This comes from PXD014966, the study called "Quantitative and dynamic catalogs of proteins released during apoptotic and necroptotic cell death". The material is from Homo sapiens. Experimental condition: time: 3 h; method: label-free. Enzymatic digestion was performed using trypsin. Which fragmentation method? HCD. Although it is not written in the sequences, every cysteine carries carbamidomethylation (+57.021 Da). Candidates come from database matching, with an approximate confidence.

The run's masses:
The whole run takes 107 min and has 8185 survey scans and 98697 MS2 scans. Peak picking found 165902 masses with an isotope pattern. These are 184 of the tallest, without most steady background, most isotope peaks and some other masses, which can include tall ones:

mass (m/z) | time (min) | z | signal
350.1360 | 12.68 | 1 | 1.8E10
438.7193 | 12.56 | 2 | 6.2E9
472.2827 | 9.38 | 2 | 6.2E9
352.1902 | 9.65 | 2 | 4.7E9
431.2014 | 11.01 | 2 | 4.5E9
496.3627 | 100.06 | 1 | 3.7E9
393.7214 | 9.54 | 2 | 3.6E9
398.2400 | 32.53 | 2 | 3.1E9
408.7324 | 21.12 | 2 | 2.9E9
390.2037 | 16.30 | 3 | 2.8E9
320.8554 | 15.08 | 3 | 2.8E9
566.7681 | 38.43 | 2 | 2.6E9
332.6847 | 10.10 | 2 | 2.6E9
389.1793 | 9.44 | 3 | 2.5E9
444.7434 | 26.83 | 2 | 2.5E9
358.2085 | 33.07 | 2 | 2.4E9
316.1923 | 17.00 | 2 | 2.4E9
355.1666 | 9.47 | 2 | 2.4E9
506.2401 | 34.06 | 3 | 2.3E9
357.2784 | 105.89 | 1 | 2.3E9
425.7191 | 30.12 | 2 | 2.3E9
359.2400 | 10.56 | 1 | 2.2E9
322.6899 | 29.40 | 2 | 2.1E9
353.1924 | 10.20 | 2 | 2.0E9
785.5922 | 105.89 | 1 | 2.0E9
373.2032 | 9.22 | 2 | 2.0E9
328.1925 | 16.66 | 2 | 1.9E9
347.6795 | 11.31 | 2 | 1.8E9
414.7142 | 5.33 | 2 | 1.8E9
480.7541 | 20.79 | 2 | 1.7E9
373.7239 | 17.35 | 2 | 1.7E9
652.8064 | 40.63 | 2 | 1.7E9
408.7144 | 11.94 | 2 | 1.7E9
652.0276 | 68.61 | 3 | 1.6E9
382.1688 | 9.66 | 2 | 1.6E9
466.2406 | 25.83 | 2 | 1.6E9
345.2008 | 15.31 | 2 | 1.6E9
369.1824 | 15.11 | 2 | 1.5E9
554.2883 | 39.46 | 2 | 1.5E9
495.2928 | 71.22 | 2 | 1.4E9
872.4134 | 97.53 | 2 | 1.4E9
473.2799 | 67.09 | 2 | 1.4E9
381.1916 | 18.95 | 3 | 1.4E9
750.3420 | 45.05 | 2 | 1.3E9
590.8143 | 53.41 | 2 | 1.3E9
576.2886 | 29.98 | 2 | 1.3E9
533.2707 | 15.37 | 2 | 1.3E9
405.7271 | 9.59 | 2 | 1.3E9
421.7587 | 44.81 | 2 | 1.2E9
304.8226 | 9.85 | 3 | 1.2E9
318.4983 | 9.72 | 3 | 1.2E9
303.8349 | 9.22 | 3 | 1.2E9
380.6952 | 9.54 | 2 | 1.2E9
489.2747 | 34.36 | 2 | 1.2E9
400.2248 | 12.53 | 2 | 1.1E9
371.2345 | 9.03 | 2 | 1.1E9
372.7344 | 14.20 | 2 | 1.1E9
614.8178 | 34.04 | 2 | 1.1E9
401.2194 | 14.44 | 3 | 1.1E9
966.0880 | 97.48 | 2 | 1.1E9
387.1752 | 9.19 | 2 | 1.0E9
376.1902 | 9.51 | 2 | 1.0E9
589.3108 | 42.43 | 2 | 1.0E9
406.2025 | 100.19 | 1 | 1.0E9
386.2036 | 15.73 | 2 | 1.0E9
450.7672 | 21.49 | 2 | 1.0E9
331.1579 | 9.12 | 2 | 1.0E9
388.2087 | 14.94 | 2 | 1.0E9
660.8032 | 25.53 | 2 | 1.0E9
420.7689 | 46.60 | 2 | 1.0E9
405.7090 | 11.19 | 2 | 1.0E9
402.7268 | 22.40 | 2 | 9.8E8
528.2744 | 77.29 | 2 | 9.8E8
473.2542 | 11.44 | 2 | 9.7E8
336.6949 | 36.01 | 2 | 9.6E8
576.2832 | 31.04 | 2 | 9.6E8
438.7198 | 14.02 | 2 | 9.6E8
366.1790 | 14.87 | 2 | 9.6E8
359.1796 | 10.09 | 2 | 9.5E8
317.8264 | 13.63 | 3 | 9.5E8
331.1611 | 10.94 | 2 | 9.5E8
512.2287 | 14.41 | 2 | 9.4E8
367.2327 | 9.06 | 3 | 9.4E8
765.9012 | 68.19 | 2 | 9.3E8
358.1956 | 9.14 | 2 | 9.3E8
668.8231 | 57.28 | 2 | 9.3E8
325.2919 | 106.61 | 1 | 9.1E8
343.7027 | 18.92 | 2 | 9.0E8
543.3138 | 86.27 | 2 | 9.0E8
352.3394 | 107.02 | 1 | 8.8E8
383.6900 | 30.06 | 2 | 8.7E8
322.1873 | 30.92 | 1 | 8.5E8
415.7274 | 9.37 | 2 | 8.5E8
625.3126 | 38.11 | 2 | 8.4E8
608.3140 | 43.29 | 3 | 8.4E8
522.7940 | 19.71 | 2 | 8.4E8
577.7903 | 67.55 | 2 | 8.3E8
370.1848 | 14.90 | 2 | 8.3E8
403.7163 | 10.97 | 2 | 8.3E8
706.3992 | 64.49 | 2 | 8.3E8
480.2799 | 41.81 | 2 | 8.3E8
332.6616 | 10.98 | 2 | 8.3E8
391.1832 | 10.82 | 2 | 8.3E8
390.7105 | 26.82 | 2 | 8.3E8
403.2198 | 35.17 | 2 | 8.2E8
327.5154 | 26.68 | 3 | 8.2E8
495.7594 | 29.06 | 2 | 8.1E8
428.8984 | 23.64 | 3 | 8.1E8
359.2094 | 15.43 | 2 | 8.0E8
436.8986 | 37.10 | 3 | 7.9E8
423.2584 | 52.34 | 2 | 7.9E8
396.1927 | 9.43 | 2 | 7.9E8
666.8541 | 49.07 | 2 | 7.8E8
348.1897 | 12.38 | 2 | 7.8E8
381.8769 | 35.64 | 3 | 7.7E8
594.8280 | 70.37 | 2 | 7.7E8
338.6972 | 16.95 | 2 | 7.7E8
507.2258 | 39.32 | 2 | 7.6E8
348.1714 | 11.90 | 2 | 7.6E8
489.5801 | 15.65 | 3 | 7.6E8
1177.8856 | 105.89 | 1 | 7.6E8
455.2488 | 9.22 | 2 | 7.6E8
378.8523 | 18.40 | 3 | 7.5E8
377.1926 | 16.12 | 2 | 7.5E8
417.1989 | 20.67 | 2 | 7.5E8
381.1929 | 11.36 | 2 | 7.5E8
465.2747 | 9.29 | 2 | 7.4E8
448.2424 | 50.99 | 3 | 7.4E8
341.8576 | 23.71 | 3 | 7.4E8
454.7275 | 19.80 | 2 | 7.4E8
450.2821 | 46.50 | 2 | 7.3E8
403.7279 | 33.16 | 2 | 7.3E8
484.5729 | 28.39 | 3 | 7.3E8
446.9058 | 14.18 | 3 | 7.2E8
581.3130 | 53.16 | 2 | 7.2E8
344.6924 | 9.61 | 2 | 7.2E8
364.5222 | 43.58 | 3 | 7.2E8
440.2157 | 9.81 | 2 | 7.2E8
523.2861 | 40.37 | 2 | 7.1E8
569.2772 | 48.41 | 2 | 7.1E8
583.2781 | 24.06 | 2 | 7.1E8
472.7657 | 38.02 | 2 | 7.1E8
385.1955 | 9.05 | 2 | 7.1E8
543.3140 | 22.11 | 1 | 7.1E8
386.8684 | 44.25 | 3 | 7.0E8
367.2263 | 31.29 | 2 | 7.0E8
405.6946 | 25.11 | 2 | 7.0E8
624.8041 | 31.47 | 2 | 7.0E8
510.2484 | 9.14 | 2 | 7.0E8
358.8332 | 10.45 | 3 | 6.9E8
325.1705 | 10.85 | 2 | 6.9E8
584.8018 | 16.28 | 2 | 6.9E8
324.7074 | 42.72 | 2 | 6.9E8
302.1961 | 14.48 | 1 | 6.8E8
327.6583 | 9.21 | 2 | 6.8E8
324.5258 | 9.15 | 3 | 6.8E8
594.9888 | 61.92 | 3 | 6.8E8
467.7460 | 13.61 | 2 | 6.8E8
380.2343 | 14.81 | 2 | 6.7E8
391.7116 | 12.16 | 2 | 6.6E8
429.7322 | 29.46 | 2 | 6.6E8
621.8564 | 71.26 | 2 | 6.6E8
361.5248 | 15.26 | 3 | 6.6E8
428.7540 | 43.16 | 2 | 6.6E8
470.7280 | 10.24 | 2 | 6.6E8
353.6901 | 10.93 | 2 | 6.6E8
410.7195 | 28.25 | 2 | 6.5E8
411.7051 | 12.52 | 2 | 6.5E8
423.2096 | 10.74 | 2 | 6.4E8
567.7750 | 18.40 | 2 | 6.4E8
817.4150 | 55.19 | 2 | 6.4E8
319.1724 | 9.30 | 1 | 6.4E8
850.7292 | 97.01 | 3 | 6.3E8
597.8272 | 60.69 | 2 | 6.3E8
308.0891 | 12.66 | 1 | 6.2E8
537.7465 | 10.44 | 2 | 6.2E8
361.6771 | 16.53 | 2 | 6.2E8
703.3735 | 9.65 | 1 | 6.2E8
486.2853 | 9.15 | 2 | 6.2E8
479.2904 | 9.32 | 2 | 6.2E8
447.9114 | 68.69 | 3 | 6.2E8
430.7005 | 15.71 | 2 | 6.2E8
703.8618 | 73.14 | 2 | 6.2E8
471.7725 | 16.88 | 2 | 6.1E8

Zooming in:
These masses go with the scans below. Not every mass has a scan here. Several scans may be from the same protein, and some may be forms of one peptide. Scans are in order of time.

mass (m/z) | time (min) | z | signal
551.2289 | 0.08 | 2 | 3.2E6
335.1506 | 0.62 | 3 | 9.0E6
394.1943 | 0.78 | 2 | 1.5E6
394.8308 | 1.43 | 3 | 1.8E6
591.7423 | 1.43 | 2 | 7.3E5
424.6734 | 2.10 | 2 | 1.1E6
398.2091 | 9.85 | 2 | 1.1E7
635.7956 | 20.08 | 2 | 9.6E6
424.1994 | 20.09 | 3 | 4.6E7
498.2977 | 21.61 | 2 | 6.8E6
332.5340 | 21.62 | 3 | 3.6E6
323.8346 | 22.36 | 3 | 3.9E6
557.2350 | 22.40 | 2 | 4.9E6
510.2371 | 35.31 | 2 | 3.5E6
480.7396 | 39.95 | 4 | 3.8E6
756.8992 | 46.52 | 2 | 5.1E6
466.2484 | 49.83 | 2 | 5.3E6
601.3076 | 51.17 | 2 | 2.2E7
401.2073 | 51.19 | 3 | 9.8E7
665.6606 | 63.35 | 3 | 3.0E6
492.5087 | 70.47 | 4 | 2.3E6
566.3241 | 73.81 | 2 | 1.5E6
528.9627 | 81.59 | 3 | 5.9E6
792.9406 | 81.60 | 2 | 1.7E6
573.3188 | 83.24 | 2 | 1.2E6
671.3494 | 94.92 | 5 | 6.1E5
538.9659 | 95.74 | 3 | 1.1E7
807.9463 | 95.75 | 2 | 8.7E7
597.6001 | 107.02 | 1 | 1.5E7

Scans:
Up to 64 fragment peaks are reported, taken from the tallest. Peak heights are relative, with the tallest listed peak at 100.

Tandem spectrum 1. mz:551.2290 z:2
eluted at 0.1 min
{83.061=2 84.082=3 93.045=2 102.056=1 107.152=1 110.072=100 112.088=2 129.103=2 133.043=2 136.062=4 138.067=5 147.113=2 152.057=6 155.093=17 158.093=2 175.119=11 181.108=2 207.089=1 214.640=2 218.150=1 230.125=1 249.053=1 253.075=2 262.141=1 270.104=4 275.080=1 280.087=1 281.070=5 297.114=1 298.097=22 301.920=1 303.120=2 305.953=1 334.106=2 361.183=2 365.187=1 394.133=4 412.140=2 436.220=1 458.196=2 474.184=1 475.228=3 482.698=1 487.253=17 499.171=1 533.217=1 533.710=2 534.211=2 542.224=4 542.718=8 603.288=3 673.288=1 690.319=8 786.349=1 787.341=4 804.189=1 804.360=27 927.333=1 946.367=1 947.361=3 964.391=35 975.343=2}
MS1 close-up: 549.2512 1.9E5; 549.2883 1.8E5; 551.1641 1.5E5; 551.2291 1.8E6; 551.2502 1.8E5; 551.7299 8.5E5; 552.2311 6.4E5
What each peak is: 175.119 = y1; 361.183 = y3; 475.228 = y4; 603.288 = y5; 690.319 = y6; 804.360 = y7; 964.391 = y8; 482.698 = y8(2+); 298.097 = b2; 412.140 = b3; 499.171 = b4; 927.333 = b8; 158.093 = y1-NH3; 458.196 = y4-NH3; 673.288 = y6-NH3; 786.349 = y7-H2O; 787.341 = y7-NH3; 947.361 = y8-NH3; 474.184 = y8-NH3(2+); 280.087 = b2-H2O; 394.133 = b3-H2O; 270.104 = a2; 542.224 = parent-H2O(2+); 542.718 = parent-NH3(2+); 275.080 = int(CN); 102.056 = imm E; 110.072 = imm H; 112.088 = imm R-NH3; 133.043 = imm C(cam)
Ranked matches:
1. HCNSQNGER	99%

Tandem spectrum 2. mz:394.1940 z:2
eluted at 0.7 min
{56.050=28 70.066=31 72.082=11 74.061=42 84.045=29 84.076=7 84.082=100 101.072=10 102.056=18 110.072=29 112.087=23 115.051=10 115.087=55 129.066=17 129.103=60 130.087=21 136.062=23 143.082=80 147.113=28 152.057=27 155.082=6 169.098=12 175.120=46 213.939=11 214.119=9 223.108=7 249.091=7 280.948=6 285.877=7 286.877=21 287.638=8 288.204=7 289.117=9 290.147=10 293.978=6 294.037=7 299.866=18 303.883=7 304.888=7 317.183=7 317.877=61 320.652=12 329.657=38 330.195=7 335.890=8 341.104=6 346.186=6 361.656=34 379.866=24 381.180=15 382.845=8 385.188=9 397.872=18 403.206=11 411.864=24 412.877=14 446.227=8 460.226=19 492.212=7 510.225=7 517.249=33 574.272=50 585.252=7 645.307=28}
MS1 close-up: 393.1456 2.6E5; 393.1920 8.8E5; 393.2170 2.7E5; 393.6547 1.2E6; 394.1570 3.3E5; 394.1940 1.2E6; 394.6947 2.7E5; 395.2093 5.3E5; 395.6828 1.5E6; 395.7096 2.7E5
What each peak is: 175.120 = y1; 346.186 = y4; 403.206 = y5; 460.226 = y6; 517.249 = y7; 574.272 = y8; 287.638 = y8(2+); 645.307 = y9; 143.082 = b2; 214.119 = b3; 385.188 = b6; 115.087 = a2; 112.087 = imm R-NH3
Ranked matches:
1. AAAGGGGGGGR	99%

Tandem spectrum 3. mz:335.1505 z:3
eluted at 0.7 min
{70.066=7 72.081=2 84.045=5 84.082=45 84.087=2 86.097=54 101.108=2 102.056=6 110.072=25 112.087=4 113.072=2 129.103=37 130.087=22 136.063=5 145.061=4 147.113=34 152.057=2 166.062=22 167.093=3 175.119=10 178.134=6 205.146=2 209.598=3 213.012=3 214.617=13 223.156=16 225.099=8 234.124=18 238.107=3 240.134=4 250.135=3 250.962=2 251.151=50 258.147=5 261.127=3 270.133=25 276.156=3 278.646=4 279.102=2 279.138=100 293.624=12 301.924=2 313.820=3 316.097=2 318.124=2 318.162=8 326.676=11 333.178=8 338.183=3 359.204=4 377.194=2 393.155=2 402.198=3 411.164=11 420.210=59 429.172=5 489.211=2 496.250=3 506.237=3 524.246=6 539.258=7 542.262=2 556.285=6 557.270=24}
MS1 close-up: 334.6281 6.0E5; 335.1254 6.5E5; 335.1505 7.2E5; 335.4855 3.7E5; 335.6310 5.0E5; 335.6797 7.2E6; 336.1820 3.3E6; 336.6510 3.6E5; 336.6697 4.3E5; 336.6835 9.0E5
What each peak is: 147.113 = y1; 333.178 = y3; 167.093 = y3(2+); 420.210 = y4; 429.172 = b8(2+); 129.103 = y1-H2O; 130.087 = y1-NH3; 402.198 = y4-H2O; 84.045 = imm E-H2O; 84.082 = imm K-NH3; 101.108 = imm K; 102.056 = imm E; 110.072 = imm H
Ranked matches:
1. SEHETSDAK	80%

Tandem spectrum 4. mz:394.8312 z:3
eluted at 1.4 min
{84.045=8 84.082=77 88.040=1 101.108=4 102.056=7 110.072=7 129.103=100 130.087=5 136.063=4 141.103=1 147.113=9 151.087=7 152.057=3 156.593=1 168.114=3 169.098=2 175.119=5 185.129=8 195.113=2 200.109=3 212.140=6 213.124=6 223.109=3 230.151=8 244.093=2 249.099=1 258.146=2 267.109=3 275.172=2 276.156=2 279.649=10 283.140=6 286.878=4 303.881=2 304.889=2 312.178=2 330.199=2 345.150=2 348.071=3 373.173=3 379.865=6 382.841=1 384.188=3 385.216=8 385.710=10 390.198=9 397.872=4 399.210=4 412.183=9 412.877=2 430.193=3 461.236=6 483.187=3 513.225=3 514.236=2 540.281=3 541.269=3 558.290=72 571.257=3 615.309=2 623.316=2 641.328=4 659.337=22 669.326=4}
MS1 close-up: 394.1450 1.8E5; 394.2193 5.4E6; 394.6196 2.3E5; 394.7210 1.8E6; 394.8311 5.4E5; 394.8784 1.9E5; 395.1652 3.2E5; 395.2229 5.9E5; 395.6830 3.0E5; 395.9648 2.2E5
What each peak is: 175.119 = y1; 312.178 = y2; 156.593 = y2(2+); 399.210 = y3; 200.109 = y3(2+); 514.236 = y4; 571.257 = y5; 267.109 = b2; 483.187 = b4; 249.099 = b2-H2O; 84.045 = imm E-H2O; 88.040 = imm D; 102.056 = imm E; 110.072 = imm H
Ranked matches:
1. HESEEGDSHR	90%
Probably mixed in: KTPANEK, 2+, precursor 394.22. Ions: 147.113 = y1; 230.151 = b2; 276.156 = y2; 390.198 = y3; 461.236 = y4; 558.290 = y5; 641.328 = b6; 659.337 = y6

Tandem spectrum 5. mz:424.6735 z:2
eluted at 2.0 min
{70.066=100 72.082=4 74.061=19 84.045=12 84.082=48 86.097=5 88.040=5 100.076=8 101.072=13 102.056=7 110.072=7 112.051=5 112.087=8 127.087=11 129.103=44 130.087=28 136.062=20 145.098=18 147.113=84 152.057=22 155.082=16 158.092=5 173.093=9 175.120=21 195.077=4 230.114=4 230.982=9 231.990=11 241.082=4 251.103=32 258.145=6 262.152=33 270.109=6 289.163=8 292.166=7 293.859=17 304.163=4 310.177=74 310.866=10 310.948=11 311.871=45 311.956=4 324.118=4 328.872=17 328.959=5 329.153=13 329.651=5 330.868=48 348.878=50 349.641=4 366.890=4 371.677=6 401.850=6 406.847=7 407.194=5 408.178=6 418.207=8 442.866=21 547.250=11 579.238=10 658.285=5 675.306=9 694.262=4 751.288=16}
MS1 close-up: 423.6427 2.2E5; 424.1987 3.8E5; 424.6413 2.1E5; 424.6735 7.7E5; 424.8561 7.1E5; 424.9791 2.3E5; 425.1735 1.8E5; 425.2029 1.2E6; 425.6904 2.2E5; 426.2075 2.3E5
What each peak is: 175.120 = y1; 262.152 = y2; 579.238 = y5; 694.262 = y6; 751.288 = y7; 155.082 = b2; 270.109 = b3; 158.092 = y1-NH3; 127.087 = a2; 70.066 = imm P; 88.040 = imm D; 112.087 = imm R-NH3
Ranked matches:
1. PGDSDDSR	75%

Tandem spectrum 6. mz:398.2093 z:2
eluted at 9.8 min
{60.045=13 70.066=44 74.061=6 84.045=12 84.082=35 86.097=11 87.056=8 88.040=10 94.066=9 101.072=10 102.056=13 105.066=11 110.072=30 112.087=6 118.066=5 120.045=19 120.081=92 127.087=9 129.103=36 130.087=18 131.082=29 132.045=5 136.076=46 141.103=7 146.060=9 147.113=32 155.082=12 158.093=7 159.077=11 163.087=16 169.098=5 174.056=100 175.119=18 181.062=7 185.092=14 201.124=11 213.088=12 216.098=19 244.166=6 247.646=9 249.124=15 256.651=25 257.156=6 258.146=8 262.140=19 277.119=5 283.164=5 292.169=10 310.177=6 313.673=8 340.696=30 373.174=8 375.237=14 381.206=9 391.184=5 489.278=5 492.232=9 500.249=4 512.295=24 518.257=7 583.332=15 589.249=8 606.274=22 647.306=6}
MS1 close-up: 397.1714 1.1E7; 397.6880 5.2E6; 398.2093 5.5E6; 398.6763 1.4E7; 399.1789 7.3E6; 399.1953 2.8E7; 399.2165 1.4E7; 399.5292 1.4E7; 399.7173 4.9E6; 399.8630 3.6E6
What each peak is: 175.119 = y1; 375.237 = y3; 512.295 = y4; 256.651 = y4(2+); 583.332 = y5; 292.169 = y5(2+); 340.696 = y6(2+); 213.088 = b2; 158.093 = y1-NH3; 247.646 = y4-H2O(2+); 283.164 = y5-H2O(2+); 88.040 = a1; 185.092 = a2; 70.066 = imm P; 74.061 = imm T; 110.072 = imm H; 112.087 = imm R-NH3
Ranked matches:
1. DPAHTVR	98%

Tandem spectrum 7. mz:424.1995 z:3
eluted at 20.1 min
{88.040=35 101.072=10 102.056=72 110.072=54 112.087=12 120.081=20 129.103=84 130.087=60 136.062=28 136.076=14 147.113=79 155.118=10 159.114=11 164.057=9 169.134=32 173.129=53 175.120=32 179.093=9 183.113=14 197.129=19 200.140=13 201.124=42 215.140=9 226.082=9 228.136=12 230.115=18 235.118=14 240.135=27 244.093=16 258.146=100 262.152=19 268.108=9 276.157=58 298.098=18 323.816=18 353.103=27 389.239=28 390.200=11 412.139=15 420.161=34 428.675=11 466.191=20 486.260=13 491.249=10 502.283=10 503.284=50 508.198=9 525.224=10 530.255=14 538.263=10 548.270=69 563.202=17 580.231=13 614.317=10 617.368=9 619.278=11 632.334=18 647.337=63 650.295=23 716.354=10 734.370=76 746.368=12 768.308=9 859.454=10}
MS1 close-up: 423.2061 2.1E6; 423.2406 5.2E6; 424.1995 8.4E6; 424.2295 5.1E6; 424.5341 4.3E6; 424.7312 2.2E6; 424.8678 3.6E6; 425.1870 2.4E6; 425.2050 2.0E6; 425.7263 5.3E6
What each peak is: 147.113 = y1; 276.157 = y2; 389.239 = y3; 503.284 = y4; 632.334 = y5; 746.368 = y6; 859.454 = y7; 412.139 = b3; 525.224 = b4; 768.308 = b6; 129.103 = y1-H2O; 130.087 = y1-NH3; 258.146 = y2-H2O; 486.260 = y4-NH3; 614.317 = y5-H2O; 508.198 = b4-NH3; 102.056 = imm E; 110.072 = imm H
Ranked matches:
1. NCHLNENIEK	99%
Probably mixed in: LSVGTNEK, 2+, precursor 424.23. Ions: 201.124 = b2; 390.200 = y3; 491.249 = y4; 548.270 = y5; 647.337 = y6; 734.370 = y7

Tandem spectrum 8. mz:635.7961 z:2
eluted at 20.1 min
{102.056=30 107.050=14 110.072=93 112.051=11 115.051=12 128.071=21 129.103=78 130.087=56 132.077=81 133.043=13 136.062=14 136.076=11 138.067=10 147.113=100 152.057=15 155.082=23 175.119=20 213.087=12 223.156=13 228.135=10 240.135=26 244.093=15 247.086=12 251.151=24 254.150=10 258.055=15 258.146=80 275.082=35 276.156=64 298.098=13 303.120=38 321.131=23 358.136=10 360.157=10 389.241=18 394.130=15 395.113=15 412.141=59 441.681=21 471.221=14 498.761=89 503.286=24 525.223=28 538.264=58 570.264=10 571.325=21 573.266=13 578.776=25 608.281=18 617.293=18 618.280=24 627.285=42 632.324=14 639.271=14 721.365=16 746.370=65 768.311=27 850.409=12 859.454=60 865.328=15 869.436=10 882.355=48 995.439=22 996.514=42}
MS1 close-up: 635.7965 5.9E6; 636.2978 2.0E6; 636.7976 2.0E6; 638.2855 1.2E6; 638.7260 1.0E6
Same neutral mass as scan 7, in a different charge state and at about the same time. The peaks in common include that scan's b6, y1, y2, y3, y4, y5, y6 and y7.
What each peak is: 147.113 = y1; 276.156 = y2; 389.241 = y3; 503.286 = y4; 632.324 = y5; 746.370 = y6; 859.454 = y7; 996.514 = y8; 498.761 = y8(2+); 578.776 = y9(2+); 275.082 = b2; 412.141 = b3; 525.223 = b4; 639.271 = b5; 768.311 = b6; 882.355 = b7; 441.681 = b7(2+); 995.439 = b8; 129.103 = y1-H2O; 130.087 = y1-NH3; 258.146 = y2-H2O; 570.264 = y9-NH3(2+); 258.055 = b2-NH3; 394.130 = b3-H2O; 395.113 = b3-NH3; 865.328 = b7-NH3; 247.086 = a2; 627.285 = parent-NH3(2+); 223.156 = int(HL-CO); 228.135 = int(LN); 244.093 = int(NE); 251.151 = int(HL); 298.098 = int(CH); 358.136 = int(NEN); 471.221 = int(LNEN); 102.056 = imm E; 110.072 = imm H; 133.043 = imm C(cam)
Ranked matches:
1. NCHLNENIEK	99%

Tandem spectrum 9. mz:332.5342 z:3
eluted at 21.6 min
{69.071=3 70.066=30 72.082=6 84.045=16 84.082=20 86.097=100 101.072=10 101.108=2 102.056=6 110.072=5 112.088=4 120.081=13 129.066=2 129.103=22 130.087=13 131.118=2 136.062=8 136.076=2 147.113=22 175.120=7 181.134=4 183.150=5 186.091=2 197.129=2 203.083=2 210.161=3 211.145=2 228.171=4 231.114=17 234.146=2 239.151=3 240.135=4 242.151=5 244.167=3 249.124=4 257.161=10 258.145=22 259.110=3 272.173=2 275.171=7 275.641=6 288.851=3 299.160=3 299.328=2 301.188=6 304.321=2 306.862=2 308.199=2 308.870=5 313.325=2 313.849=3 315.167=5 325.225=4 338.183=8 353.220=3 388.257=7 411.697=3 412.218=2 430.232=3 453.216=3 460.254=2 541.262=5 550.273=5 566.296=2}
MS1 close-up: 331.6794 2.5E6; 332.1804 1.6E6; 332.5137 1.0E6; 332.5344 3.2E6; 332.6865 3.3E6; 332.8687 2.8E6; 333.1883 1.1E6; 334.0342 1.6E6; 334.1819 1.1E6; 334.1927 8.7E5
What each peak is: 147.113 = y1; 244.167 = y2; 301.188 = y3; 430.232 = y4; 228.171 = b2; 325.225 = b3; 129.103 = y1-H2O; 130.087 = y1-NH3; 412.218 = y4-H2O; 541.262 = y5-NH3; 210.161 = b2-H2O; 211.145 = b2-NH3; 308.199 = b3-NH3; 275.171 = b5-NH3(2+); 101.108 = a1; 197.129 = int(VP); 242.151 = int(LQ); 70.066 = imm P; 72.082 = imm V; 84.045 = imm E-H2O; 84.082 = imm K-NH3; 86.097 = imm L/I; 101.072 = imm Q; 102.056 = imm E
Ranked matches:
1. KVPLQEGPK	99%

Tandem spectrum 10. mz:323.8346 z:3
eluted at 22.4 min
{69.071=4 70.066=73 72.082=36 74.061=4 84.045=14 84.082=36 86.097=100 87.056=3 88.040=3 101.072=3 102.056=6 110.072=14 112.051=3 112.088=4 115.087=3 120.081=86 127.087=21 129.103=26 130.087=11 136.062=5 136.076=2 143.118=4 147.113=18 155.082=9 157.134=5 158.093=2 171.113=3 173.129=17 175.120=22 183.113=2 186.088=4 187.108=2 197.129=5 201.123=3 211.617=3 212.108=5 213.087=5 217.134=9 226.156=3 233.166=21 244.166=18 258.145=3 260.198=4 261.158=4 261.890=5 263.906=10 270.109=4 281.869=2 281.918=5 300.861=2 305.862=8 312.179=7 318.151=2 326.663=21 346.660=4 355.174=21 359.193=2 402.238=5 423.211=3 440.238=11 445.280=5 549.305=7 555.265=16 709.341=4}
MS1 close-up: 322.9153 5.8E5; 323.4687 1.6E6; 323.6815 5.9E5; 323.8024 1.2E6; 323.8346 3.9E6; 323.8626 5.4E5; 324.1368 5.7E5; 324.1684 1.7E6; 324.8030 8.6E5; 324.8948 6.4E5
What each peak is: 175.120 = y1; 312.179 = y2; 440.238 = y3; 555.265 = y4; 326.663 = y5(2+); 709.341 = y6; 355.174 = y6(2+); 261.158 = b2; 158.093 = y1-NH3; 423.211 = y3-NH3; 212.108 = y3-NH3(2+); 318.151 = y5-NH3(2+); 346.660 = y6-NH3(2+); 233.166 = a2; 127.087 = int(GP-CO); 143.118 = int(IG-CO); 155.082 = int(GP); 171.113 = int(IG); 213.087 = int(PD); 270.109 = int(GPD); 70.066 = imm P; 84.045 = imm Q-NH3; 86.097 = imm L/I; 88.040 = imm D; 101.072 = imm Q; 110.072 = imm H; 112.088 = imm R-NH3; 120.081 = imm F
Ranked matches:
1. FIGPDQHR	99%

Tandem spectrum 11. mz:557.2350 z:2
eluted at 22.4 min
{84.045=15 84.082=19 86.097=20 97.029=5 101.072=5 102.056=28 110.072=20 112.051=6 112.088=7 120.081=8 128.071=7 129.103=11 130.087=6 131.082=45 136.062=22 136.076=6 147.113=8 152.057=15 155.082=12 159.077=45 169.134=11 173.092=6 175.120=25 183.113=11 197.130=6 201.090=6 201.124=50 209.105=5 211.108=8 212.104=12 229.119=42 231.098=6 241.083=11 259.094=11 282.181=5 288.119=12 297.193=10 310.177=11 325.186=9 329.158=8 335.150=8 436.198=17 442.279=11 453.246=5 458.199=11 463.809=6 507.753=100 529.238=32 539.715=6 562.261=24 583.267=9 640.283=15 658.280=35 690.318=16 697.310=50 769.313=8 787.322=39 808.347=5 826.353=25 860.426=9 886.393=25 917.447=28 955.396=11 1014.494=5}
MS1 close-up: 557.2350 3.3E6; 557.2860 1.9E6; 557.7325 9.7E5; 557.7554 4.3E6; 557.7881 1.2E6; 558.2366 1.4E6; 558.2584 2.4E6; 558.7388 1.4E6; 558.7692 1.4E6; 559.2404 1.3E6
What each peak is: 175.120 = y1; 335.150 = y2; 436.198 = y3; 583.267 = y4; 640.283 = y5; 697.310 = y6; 826.353 = y7; 955.396 = y8; 159.077 = b2; 288.119 = b3; 808.347 = y7-H2O; 131.082 = a2; 84.045 = imm E-H2O; 102.056 = imm E; 112.088 = imm R-NH3; 120.081 = imm F
Ranked matches:
1. SAEEGGFTCR	99%
Probably mixed in: VPGGLQGSQDR, 2+, precursor 557.29. Ions: 197.130 = b2; 562.261 = y5; 690.318 = y6; 860.426 = y8; 917.447 = y9; 1014.494 = y10

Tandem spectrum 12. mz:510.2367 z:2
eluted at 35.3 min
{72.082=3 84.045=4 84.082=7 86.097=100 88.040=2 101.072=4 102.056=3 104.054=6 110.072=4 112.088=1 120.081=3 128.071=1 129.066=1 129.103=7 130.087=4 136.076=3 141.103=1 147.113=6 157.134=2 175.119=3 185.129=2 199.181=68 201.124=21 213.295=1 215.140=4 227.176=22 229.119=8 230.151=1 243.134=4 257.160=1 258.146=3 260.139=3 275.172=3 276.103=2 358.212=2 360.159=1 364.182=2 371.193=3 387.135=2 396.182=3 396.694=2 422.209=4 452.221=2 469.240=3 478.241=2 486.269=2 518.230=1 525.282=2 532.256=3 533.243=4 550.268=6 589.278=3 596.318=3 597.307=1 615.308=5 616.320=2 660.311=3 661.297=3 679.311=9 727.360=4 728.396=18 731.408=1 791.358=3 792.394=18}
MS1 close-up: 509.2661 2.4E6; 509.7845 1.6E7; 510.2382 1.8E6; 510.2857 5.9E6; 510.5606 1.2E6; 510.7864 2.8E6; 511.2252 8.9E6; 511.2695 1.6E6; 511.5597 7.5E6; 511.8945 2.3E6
What each peak is: 147.113 = y1; 452.221 = y4; 589.278 = y5; 660.311 = y6; 791.358 = y7; 396.182 = y7(2+); 229.119 = b2; 360.159 = b3; 129.103 = y1-H2O; 130.087 = y1-NH3; 525.282 = y5-CH4SO; 596.318 = y6-CH4SO; 727.360 = y7-CH4SO; 364.182 = y7-CH4SO(2+); 88.040 = a1; 201.124 = a2; 478.241 = parent-CH4SO(2+); 84.082 = imm K-NH3; 86.097 = imm L/I; 104.054 = imm M; 110.072 = imm H
Ranked matches:
1. DLMAHM(ox)ASK	65%

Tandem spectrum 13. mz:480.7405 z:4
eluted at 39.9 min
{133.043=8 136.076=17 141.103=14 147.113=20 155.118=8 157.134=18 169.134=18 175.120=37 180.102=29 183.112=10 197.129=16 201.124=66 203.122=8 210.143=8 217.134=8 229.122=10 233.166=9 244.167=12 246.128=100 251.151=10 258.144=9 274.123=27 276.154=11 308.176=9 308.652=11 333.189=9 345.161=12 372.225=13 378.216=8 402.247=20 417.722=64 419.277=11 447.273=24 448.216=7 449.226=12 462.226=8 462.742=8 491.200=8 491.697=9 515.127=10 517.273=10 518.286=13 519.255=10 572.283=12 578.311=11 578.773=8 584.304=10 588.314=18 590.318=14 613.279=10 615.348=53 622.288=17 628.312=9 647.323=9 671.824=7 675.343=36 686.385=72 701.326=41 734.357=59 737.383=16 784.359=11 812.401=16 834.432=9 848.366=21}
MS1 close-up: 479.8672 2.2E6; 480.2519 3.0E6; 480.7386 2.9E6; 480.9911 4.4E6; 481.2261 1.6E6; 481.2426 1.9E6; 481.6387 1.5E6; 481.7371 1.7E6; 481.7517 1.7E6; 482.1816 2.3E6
What each peak is: 175.120 = y1; 402.247 = y3; 517.273 = y4; 588.314 = y5; 675.343 = y6; 812.401 = y7; 578.773 = y10(2+); 622.288 = y11(2+); 671.824 = y12(2+); 448.216 = y12(3+); 197.129 = b2; 447.273 = b4; 578.311 = b5; 462.226 = y8-NH3(2+); 613.279 = y11-H2O(2+); 169.134 = a2; 419.277 = a4
Ranked matches:
1. PVLHMVSSEQHSADLNR	99%

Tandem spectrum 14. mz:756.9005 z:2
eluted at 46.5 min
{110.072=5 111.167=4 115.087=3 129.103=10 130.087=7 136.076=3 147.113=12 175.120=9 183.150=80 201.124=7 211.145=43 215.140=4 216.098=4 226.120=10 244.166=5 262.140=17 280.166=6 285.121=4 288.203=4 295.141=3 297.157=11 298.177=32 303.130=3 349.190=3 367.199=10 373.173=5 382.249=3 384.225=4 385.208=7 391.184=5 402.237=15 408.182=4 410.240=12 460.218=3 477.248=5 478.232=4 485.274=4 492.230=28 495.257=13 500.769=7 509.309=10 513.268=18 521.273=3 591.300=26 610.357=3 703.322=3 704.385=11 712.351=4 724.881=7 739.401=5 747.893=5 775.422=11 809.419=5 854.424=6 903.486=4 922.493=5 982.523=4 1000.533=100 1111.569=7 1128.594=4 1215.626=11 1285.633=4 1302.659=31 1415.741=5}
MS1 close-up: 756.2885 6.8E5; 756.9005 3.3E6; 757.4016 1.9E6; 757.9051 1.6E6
What each peak is: 147.113 = y1; 262.140 = y2; 391.184 = y3; 492.230 = y4; 591.300 = y5; 704.385 = y6; 775.422 = y7; 903.486 = y8; 1000.533 = y9; 500.769 = y9(2+); 1128.594 = y10; 1215.626 = y11; 1302.659 = y12; 1415.741 = y13; 211.145 = b2; 298.177 = b3; 385.208 = b4; 513.268 = b5; 809.419 = b8; 129.103 = y1-H2O; 130.087 = y1-NH3; 373.173 = y3-H2O; 982.523 = y9-H2O; 1111.569 = y10-NH3; 1285.633 = y12-NH3; 280.166 = b3-H2O; 367.199 = b4-H2O; 495.257 = b5-H2O; 183.150 = a2; 485.274 = a5; 747.893 = parent-H2O(2+); 201.124 = int(LS); 216.098 = int(SQ); 226.120 = int(QP); 285.121 = int(SSQ-H2O); 297.157 = int(PQA); 303.130 = int(SSQ); 410.240 = int(PQAI); 509.309 = int(PQAIV); 610.357 = int(PQAIVT)
Ranked matches:
1. PLSSQPQAIVTEDK	99%

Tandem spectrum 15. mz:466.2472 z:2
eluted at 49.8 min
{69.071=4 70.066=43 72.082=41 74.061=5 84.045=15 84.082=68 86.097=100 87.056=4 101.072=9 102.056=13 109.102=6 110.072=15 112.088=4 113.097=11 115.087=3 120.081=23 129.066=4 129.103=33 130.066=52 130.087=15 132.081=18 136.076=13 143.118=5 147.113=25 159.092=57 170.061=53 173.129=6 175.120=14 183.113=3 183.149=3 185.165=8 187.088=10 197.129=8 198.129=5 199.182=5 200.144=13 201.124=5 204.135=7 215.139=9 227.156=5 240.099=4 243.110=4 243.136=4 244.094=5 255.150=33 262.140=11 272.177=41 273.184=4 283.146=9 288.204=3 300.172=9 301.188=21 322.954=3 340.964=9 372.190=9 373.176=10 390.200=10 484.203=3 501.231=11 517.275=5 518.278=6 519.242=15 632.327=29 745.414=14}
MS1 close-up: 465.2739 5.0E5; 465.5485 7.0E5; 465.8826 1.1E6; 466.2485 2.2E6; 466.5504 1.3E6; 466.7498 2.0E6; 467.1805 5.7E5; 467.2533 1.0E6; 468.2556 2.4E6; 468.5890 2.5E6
What each peak is: 147.113 = y1; 262.140 = y2; 390.200 = y3; 519.242 = y4; 632.327 = y5; 745.414 = y6; 300.172 = b2; 129.103 = y1-H2O; 130.087 = y1-NH3; 372.190 = y3-H2O; 373.176 = y3-NH3; 501.231 = y4-H2O; 272.177 = a2; 84.045 = imm E-H2O; 84.082 = imm K-NH3; 86.097 = imm L/I; 101.072 = imm Q; 102.056 = imm E; 159.092 = imm W
Ranked matches:
1. WLIEQDK	99%

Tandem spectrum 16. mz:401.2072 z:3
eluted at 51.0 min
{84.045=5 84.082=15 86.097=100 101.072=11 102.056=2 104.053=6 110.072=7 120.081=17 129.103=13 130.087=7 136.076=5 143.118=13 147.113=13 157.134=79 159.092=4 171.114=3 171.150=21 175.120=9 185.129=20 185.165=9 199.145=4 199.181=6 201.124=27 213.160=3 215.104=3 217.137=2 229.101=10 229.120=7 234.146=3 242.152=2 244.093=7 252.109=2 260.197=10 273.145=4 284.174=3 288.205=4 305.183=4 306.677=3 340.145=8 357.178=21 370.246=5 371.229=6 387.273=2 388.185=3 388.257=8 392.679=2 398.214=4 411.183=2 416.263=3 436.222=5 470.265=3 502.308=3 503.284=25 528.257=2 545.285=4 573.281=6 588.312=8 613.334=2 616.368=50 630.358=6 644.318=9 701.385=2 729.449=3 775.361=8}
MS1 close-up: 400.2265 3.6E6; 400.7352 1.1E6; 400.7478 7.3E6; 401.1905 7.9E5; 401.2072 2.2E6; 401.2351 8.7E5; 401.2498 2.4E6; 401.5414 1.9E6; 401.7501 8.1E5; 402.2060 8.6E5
What each peak is: 147.113 = y1; 234.146 = y2; 305.183 = y3; 436.222 = y4; 573.281 = y5; 644.318 = y6; 775.361 = y7; 388.185 = y7(2+); 199.145 = b2; 528.257 = b10(2+); 129.103 = y1-H2O; 130.087 = y1-NH3; 171.150 = a2; 340.145 = int(MAH); 411.183 = int(AHMA); 84.082 = imm K-NH3; 86.097 = imm L/I; 104.053 = imm M; 110.072 = imm H
Ranked matches:
1. VVDLMAHMASK	99%

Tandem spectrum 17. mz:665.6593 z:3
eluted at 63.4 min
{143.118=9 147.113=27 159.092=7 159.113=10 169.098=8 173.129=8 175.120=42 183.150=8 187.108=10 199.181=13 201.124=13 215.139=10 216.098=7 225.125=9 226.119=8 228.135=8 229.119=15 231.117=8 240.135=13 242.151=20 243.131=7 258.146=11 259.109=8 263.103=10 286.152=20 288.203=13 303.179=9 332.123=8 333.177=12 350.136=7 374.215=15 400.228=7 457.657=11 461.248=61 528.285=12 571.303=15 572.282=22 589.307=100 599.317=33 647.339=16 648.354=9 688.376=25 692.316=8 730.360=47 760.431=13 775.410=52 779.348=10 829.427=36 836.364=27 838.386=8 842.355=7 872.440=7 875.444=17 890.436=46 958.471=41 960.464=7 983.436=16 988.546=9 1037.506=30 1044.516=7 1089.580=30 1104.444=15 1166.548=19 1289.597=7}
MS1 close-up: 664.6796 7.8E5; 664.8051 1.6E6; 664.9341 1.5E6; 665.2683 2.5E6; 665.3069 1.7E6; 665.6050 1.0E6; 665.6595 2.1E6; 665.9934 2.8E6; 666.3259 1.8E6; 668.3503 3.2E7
What each peak is: 175.120 = y1; 303.179 = y2; 374.215 = y3; 461.248 = y4; 589.307 = y5; 688.376 = y6; 775.410 = y7; 890.436 = y8; 1037.506 = y9; 1166.548 = y10; 528.285 = b5; 599.317 = b6; 730.360 = b7; 829.427 = b8; 958.471 = b9; 286.152 = y2-NH3; 572.282 = y5-NH3; 226.119 = b2-H2O; 1289.597 = b12-H2O; 838.386 = b16-NH3(2+); 159.113 = int(SV-CO); 169.098 = int(SV-H2O); 187.108 = int(SV); 201.124 = int(VE-CO); 216.098 = int(QS); 228.135 = int(VQ); 229.119 = int(VE); 231.117 = int(MV); 263.103 = int(FD); 332.123 = int(FDS-H2O); 350.136 = int(FDS)
Ranked matches:
1. KN(deam)GVQAMVEFDSVQSAQR	90%
2. KNGVQ(deam)AMVEFDSVQSAQR	5%
The doubt is over which residue is modified.

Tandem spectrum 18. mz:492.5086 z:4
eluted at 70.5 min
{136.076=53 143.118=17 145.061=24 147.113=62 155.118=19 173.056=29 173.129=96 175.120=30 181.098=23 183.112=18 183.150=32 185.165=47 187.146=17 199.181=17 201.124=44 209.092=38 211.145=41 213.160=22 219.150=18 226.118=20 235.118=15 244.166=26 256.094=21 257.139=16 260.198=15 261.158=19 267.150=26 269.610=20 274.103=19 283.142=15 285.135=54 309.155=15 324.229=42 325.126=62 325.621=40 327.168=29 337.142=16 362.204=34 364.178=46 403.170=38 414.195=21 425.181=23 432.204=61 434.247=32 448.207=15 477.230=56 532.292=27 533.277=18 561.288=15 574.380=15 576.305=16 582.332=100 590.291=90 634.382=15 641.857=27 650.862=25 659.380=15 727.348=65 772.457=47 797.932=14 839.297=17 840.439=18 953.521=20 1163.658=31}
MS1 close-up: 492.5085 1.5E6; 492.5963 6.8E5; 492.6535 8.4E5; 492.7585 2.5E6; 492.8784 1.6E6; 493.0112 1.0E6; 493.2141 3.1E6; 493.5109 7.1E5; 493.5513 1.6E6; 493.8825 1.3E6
What each peak is: 147.113 = y1; 261.158 = y2; 590.291 = y6; 727.348 = y7; 364.178 = y7(2+); 840.439 = y8; 953.521 = y9; 1163.658 = y11; 582.332 = y11(2+); 650.862 = y12(2+); 434.247 = y12(3+); 797.932 = y14(2+); 532.292 = y14(3+); 173.056 = b2; 274.103 = b3; 641.857 = y12-H2O(2+); 256.094 = b3-H2O; 145.061 = a2; 324.229 = int(PLL); 432.204 = int(FFH)
Ranked matches:
1. GDTVFFHPLLIHGSGQNK	99%

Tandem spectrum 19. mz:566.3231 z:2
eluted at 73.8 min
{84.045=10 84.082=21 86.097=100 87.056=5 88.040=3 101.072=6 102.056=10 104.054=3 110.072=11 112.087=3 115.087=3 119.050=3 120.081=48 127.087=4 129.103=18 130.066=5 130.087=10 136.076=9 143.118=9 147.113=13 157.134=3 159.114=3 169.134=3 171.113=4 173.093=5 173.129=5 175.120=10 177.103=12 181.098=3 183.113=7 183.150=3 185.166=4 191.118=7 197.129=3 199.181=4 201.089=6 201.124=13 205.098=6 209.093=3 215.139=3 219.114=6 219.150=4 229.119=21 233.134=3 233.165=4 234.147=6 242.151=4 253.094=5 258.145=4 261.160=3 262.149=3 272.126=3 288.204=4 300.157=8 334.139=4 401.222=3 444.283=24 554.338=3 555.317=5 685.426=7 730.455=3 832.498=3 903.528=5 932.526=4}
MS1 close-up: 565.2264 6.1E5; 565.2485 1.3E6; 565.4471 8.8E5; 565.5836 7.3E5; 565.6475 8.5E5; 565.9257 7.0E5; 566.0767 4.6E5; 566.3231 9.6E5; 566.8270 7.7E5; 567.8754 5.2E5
What each peak is: 147.113 = y1; 234.147 = y2; 444.283 = y4; 685.426 = y6; 832.498 = y7; 903.528 = y8; 229.119 = b2; 300.157 = b3; 129.103 = y1-H2O; 130.087 = y1-NH3; 554.338 = y5-H2O; 555.317 = y5-NH3; 201.124 = a2; 191.118 = int(AF-CO); 219.114 = int(AF); 233.165 = int(FL-CO); 242.151 = int(LQ); 261.160 = int(FL); 334.139 = int(DAF); 84.045 = imm Q-NH3; 84.082 = imm K-NH3; 86.097 = imm L/I; 88.040 = imm D; 101.072 = imm Q; 120.081 = imm F
Ranked matches:
1. LDAFLQPLSK	99%

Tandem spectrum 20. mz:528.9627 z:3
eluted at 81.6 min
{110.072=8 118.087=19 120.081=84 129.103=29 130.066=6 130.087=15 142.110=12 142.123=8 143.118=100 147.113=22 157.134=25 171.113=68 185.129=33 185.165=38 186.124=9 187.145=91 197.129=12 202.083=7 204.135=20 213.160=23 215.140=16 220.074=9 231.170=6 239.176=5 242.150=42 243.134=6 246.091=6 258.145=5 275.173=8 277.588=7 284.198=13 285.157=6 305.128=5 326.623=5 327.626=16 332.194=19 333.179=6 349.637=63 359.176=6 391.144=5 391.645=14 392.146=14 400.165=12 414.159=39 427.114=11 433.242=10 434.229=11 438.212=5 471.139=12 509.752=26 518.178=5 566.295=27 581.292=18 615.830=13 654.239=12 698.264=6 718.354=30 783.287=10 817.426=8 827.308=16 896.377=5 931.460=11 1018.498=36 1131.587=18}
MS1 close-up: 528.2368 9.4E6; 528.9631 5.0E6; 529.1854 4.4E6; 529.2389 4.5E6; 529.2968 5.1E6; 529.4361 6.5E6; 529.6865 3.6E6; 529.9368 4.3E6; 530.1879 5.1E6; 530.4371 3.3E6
What each peak is: 147.113 = y1; 333.179 = y3; 434.229 = y4; 581.292 = y5; 718.354 = y6; 817.426 = y7; 931.460 = y8; 1018.498 = y9; 509.752 = y9(2+); 1131.587 = y10; 566.295 = y10(2+); 615.830 = y11(2+); 171.113 = b2; 242.150 = b3; 129.103 = y1-H2O; 130.087 = y1-NH3; 258.145 = y2-H2O; 130.066 = y2-NH3(2+); 143.118 = a2; 157.134 = int(LA-CO); 185.129 = int(LA); 185.165 = int(LV-CO); 202.083 = int(SN); 213.160 = int(LV); 284.198 = int(ALV); 438.212 = int(SNVH); 110.072 = imm H; 120.081 = imm F
Ranked matches:
1. GLALVLSNVHFTGEK	99%

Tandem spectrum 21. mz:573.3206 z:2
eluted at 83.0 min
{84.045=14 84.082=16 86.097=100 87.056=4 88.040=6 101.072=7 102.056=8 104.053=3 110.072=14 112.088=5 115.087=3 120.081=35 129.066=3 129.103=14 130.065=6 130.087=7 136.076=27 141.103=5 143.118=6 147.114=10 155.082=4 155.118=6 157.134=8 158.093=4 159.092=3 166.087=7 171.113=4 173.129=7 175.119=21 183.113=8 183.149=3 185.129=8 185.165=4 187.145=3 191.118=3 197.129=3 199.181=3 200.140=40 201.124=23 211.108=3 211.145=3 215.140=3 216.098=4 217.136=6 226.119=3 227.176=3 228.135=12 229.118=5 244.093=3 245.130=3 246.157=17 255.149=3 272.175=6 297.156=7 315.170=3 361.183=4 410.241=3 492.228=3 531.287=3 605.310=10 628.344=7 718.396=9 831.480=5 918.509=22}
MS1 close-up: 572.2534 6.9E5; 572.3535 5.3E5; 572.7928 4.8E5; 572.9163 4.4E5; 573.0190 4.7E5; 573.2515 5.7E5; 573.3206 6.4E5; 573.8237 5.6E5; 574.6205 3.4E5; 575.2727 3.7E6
What each peak is: 175.119 = y1; 246.157 = y2; 361.183 = y3; 492.228 = y4; 605.310 = y5; 718.396 = y6; 831.480 = y7; 918.509 = y8; 228.135 = b2; 315.170 = b3; 158.093 = y1-NH3; 211.108 = b2-NH3; 297.156 = b3-H2O; 410.241 = b4-H2O; 87.056 = a1; 200.140 = a2; 173.129 = int(IS-CO); 183.113 = int(IS-H2O); 199.181 = int(LI-CO); 201.124 = int(IS); 227.176 = int(LI); 86.097 = imm L/I; 88.040 = imm D; 104.053 = imm M; 112.088 = imm R-NH3
Ranked matches:
1. NISLIIMDAR	99%

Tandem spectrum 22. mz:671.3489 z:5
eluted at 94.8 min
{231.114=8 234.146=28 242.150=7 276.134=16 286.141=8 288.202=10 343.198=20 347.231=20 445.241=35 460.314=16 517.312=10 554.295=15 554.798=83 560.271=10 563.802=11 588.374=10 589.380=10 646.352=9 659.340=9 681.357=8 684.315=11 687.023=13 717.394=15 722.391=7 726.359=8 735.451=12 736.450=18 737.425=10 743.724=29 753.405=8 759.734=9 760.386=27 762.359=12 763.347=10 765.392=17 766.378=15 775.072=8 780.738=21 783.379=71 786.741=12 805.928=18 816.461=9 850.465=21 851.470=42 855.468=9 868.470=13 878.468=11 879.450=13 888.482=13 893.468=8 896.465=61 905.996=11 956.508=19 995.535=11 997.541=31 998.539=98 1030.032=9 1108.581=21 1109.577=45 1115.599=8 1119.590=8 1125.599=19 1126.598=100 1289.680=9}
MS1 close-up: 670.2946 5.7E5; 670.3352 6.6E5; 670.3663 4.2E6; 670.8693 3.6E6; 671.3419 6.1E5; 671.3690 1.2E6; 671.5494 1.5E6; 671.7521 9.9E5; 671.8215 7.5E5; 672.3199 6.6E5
What each peak is: 445.241 = y5; 560.271 = y6; 659.340 = y7; 760.386 = y8; 888.482 = y9; 1289.680 = y13; 805.928 = y16(2+); 855.468 = y17(2+); 905.996 = y18(2+); 956.508 = y19(2+); 1030.032 = y20(2+); 687.023 = y20(3+); 743.724 = y22(3+); 786.741 = y23(3+); 726.359 = b6; 783.379 = b7; 896.465 = b8; 995.535 = b9; 998.539 = y10-H2O; 878.468 = b8-H2O; 879.450 = b8-NH3; 1109.577 = b21-H2O(2+); 868.470 = a8; 286.141 = int(VEG)
Ranked matches:
1. VIHDNFGIVEGLM(ox)TTVHAITATQKTVDGPSGK	99%
Probably mixed in: TIQFDFQILSK, 2+, precursor 670.37. Ions: 234.146 = y2; 343.198 = b3; 347.231 = y3; 460.314 = y4; 588.374 = y5; 850.465 = y7; 997.541 = y8; 1125.599 = y9

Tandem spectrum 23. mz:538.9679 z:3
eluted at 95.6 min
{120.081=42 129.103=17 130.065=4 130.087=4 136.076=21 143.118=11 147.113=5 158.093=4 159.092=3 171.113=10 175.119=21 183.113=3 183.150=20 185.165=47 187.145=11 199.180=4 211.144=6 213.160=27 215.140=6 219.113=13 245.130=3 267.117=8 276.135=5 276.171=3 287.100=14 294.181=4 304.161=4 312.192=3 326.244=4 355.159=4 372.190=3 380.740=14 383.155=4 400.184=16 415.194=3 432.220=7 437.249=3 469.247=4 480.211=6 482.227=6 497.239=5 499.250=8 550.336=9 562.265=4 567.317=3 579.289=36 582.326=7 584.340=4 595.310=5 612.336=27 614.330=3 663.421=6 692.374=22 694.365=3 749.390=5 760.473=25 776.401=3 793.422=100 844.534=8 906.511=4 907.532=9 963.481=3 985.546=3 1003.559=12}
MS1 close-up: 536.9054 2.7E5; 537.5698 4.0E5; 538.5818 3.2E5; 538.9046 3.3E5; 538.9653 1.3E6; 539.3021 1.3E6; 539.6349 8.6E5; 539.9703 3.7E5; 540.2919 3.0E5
What each peak is: 175.119 = y1; 304.161 = y2; 432.220 = y3; 579.289 = y4; 692.374 = y5; 793.422 = y6; 906.511 = y7; 1003.559 = y8; 213.160 = b2; 326.244 = b3; 612.336 = b6; 158.093 = y1-NH3; 415.194 = y3-NH3; 562.265 = y4-NH3; 776.401 = y6-NH3; 985.546 = y8-H2O; 595.310 = b6-NH3; 185.165 = a2; 584.340 = a6; 183.150 = int(PI-CO); 187.145 = int(IT-CO); 211.144 = int(PI); 215.140 = int(IT); 276.135 = int(FQ); 287.100 = int(N(deam)GN); 294.181 = int(PIT-H2O); 312.192 = int(PIT); 400.184 = int(IN(deam)GN); 120.081 = imm F
Ranked matches:
1. LVIN(deam)GNPITIFQER	90%
2. LVINGN(deam)PITIFQER	5%
The doubt is over which residue is modified.

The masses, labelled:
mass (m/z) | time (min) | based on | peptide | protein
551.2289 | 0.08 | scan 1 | HCNSQNGER | ACOT7
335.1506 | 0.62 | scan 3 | SEHETSDAK (uncertain) | USP8, if the peptide is right
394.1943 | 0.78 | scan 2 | AAAGGGGGGGR | HNRNPL
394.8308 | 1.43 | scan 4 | HESEEGDSHR | FIP1L1
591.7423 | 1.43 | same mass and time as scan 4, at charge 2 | HESEEGDSHR | FIP1L1
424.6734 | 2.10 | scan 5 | PGDSDDSR (uncertain) | HNRNPL, if the peptide is right
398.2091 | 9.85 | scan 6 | DPAHTVR | PUM3
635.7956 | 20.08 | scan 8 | NCHLNENIEK | IDI1 (or a close relative)
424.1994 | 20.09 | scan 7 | NCHLNENIEK | IDI1 (or a close relative)
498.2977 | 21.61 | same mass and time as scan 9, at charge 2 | KVPLQEGPK | PTPN12
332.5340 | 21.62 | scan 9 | KVPLQEGPK | PTPN12
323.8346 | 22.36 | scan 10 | FIGPDQHR | PTCD3
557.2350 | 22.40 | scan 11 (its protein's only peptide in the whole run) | SAEEGGFTCR | SIGLEC5 (rests on one peptide)
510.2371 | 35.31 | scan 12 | DLMAHM(ox)ASK (uncertain) | GAPDH, if the peptide is right
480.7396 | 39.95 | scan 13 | PVLHMVSSEQHSADLNR | PTPN12
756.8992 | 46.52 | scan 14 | PLSSQPQAIVTEDK | MLH1
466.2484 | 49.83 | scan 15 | WLIEQDK | PUM3
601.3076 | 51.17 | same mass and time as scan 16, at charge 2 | VVDLMAHMASK | GAPDH
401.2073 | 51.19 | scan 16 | VVDLMAHMASK | GAPDH
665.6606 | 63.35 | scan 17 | KN(deam)GVQAMVEFDSVQSAQR (site uncertain) | HNRNPL
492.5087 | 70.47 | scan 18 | GDTVFFHPLLIHGSGQNK | PHYH
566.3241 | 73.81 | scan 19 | LDAFLQPLSK | MLH1
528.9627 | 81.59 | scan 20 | GLALVLSNVHFTGEK | CASP2
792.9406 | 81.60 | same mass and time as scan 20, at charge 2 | GLALVLSNVHFTGEK | CASP2
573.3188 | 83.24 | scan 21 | NISLIIMDAR | USP8
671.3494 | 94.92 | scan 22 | VIHDNFGIVEGLM(ox)TTVHAITATQKTVDGPSGK | GAPDH
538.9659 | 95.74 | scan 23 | LVIN(deam)GNPITIFQER (site uncertain) | GAPDH
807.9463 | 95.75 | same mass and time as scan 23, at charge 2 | LVIN(deam)GNPITIFQER (site uncertain) | GAPDH
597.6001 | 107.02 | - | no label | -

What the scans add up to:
- Scans 2 and 17: 2 peptides of Heterogeneous nuclear ribonucleoprotein L (HNRNPL, P14866). These scans cover residues 36-46 and 229-246 of its 589 residues. Scan 5 may belong here too.
- Scans 6 and 15: 2 peptides of Pumilio homolog 3 (PUM3, Q15397). These scans cover residues 450-456 and 560-566 of its 648 residues.
- Scans 9 and 13: 2 peptides of Tyrosine-protein phosphatase non-receptor type 12 (PTPN12, Q05209). These scans cover residues 391-407 and 440-448 of its 780 residues.
- Scans 14 and 19: 2 peptides of DNA mismatch repair protein Mlh1 (MLH1, P40692). These scans cover residues 393-416 of its 756 residues.
- Scans 16, 22 and 23: 3 peptides of Glyceraldehyde-3-phosphate dehydrogenase (GAPDH, P04406). These scans cover residues 67-80, 163-194 and 324-334 of its 335 residues. Scan 12 may belong here too.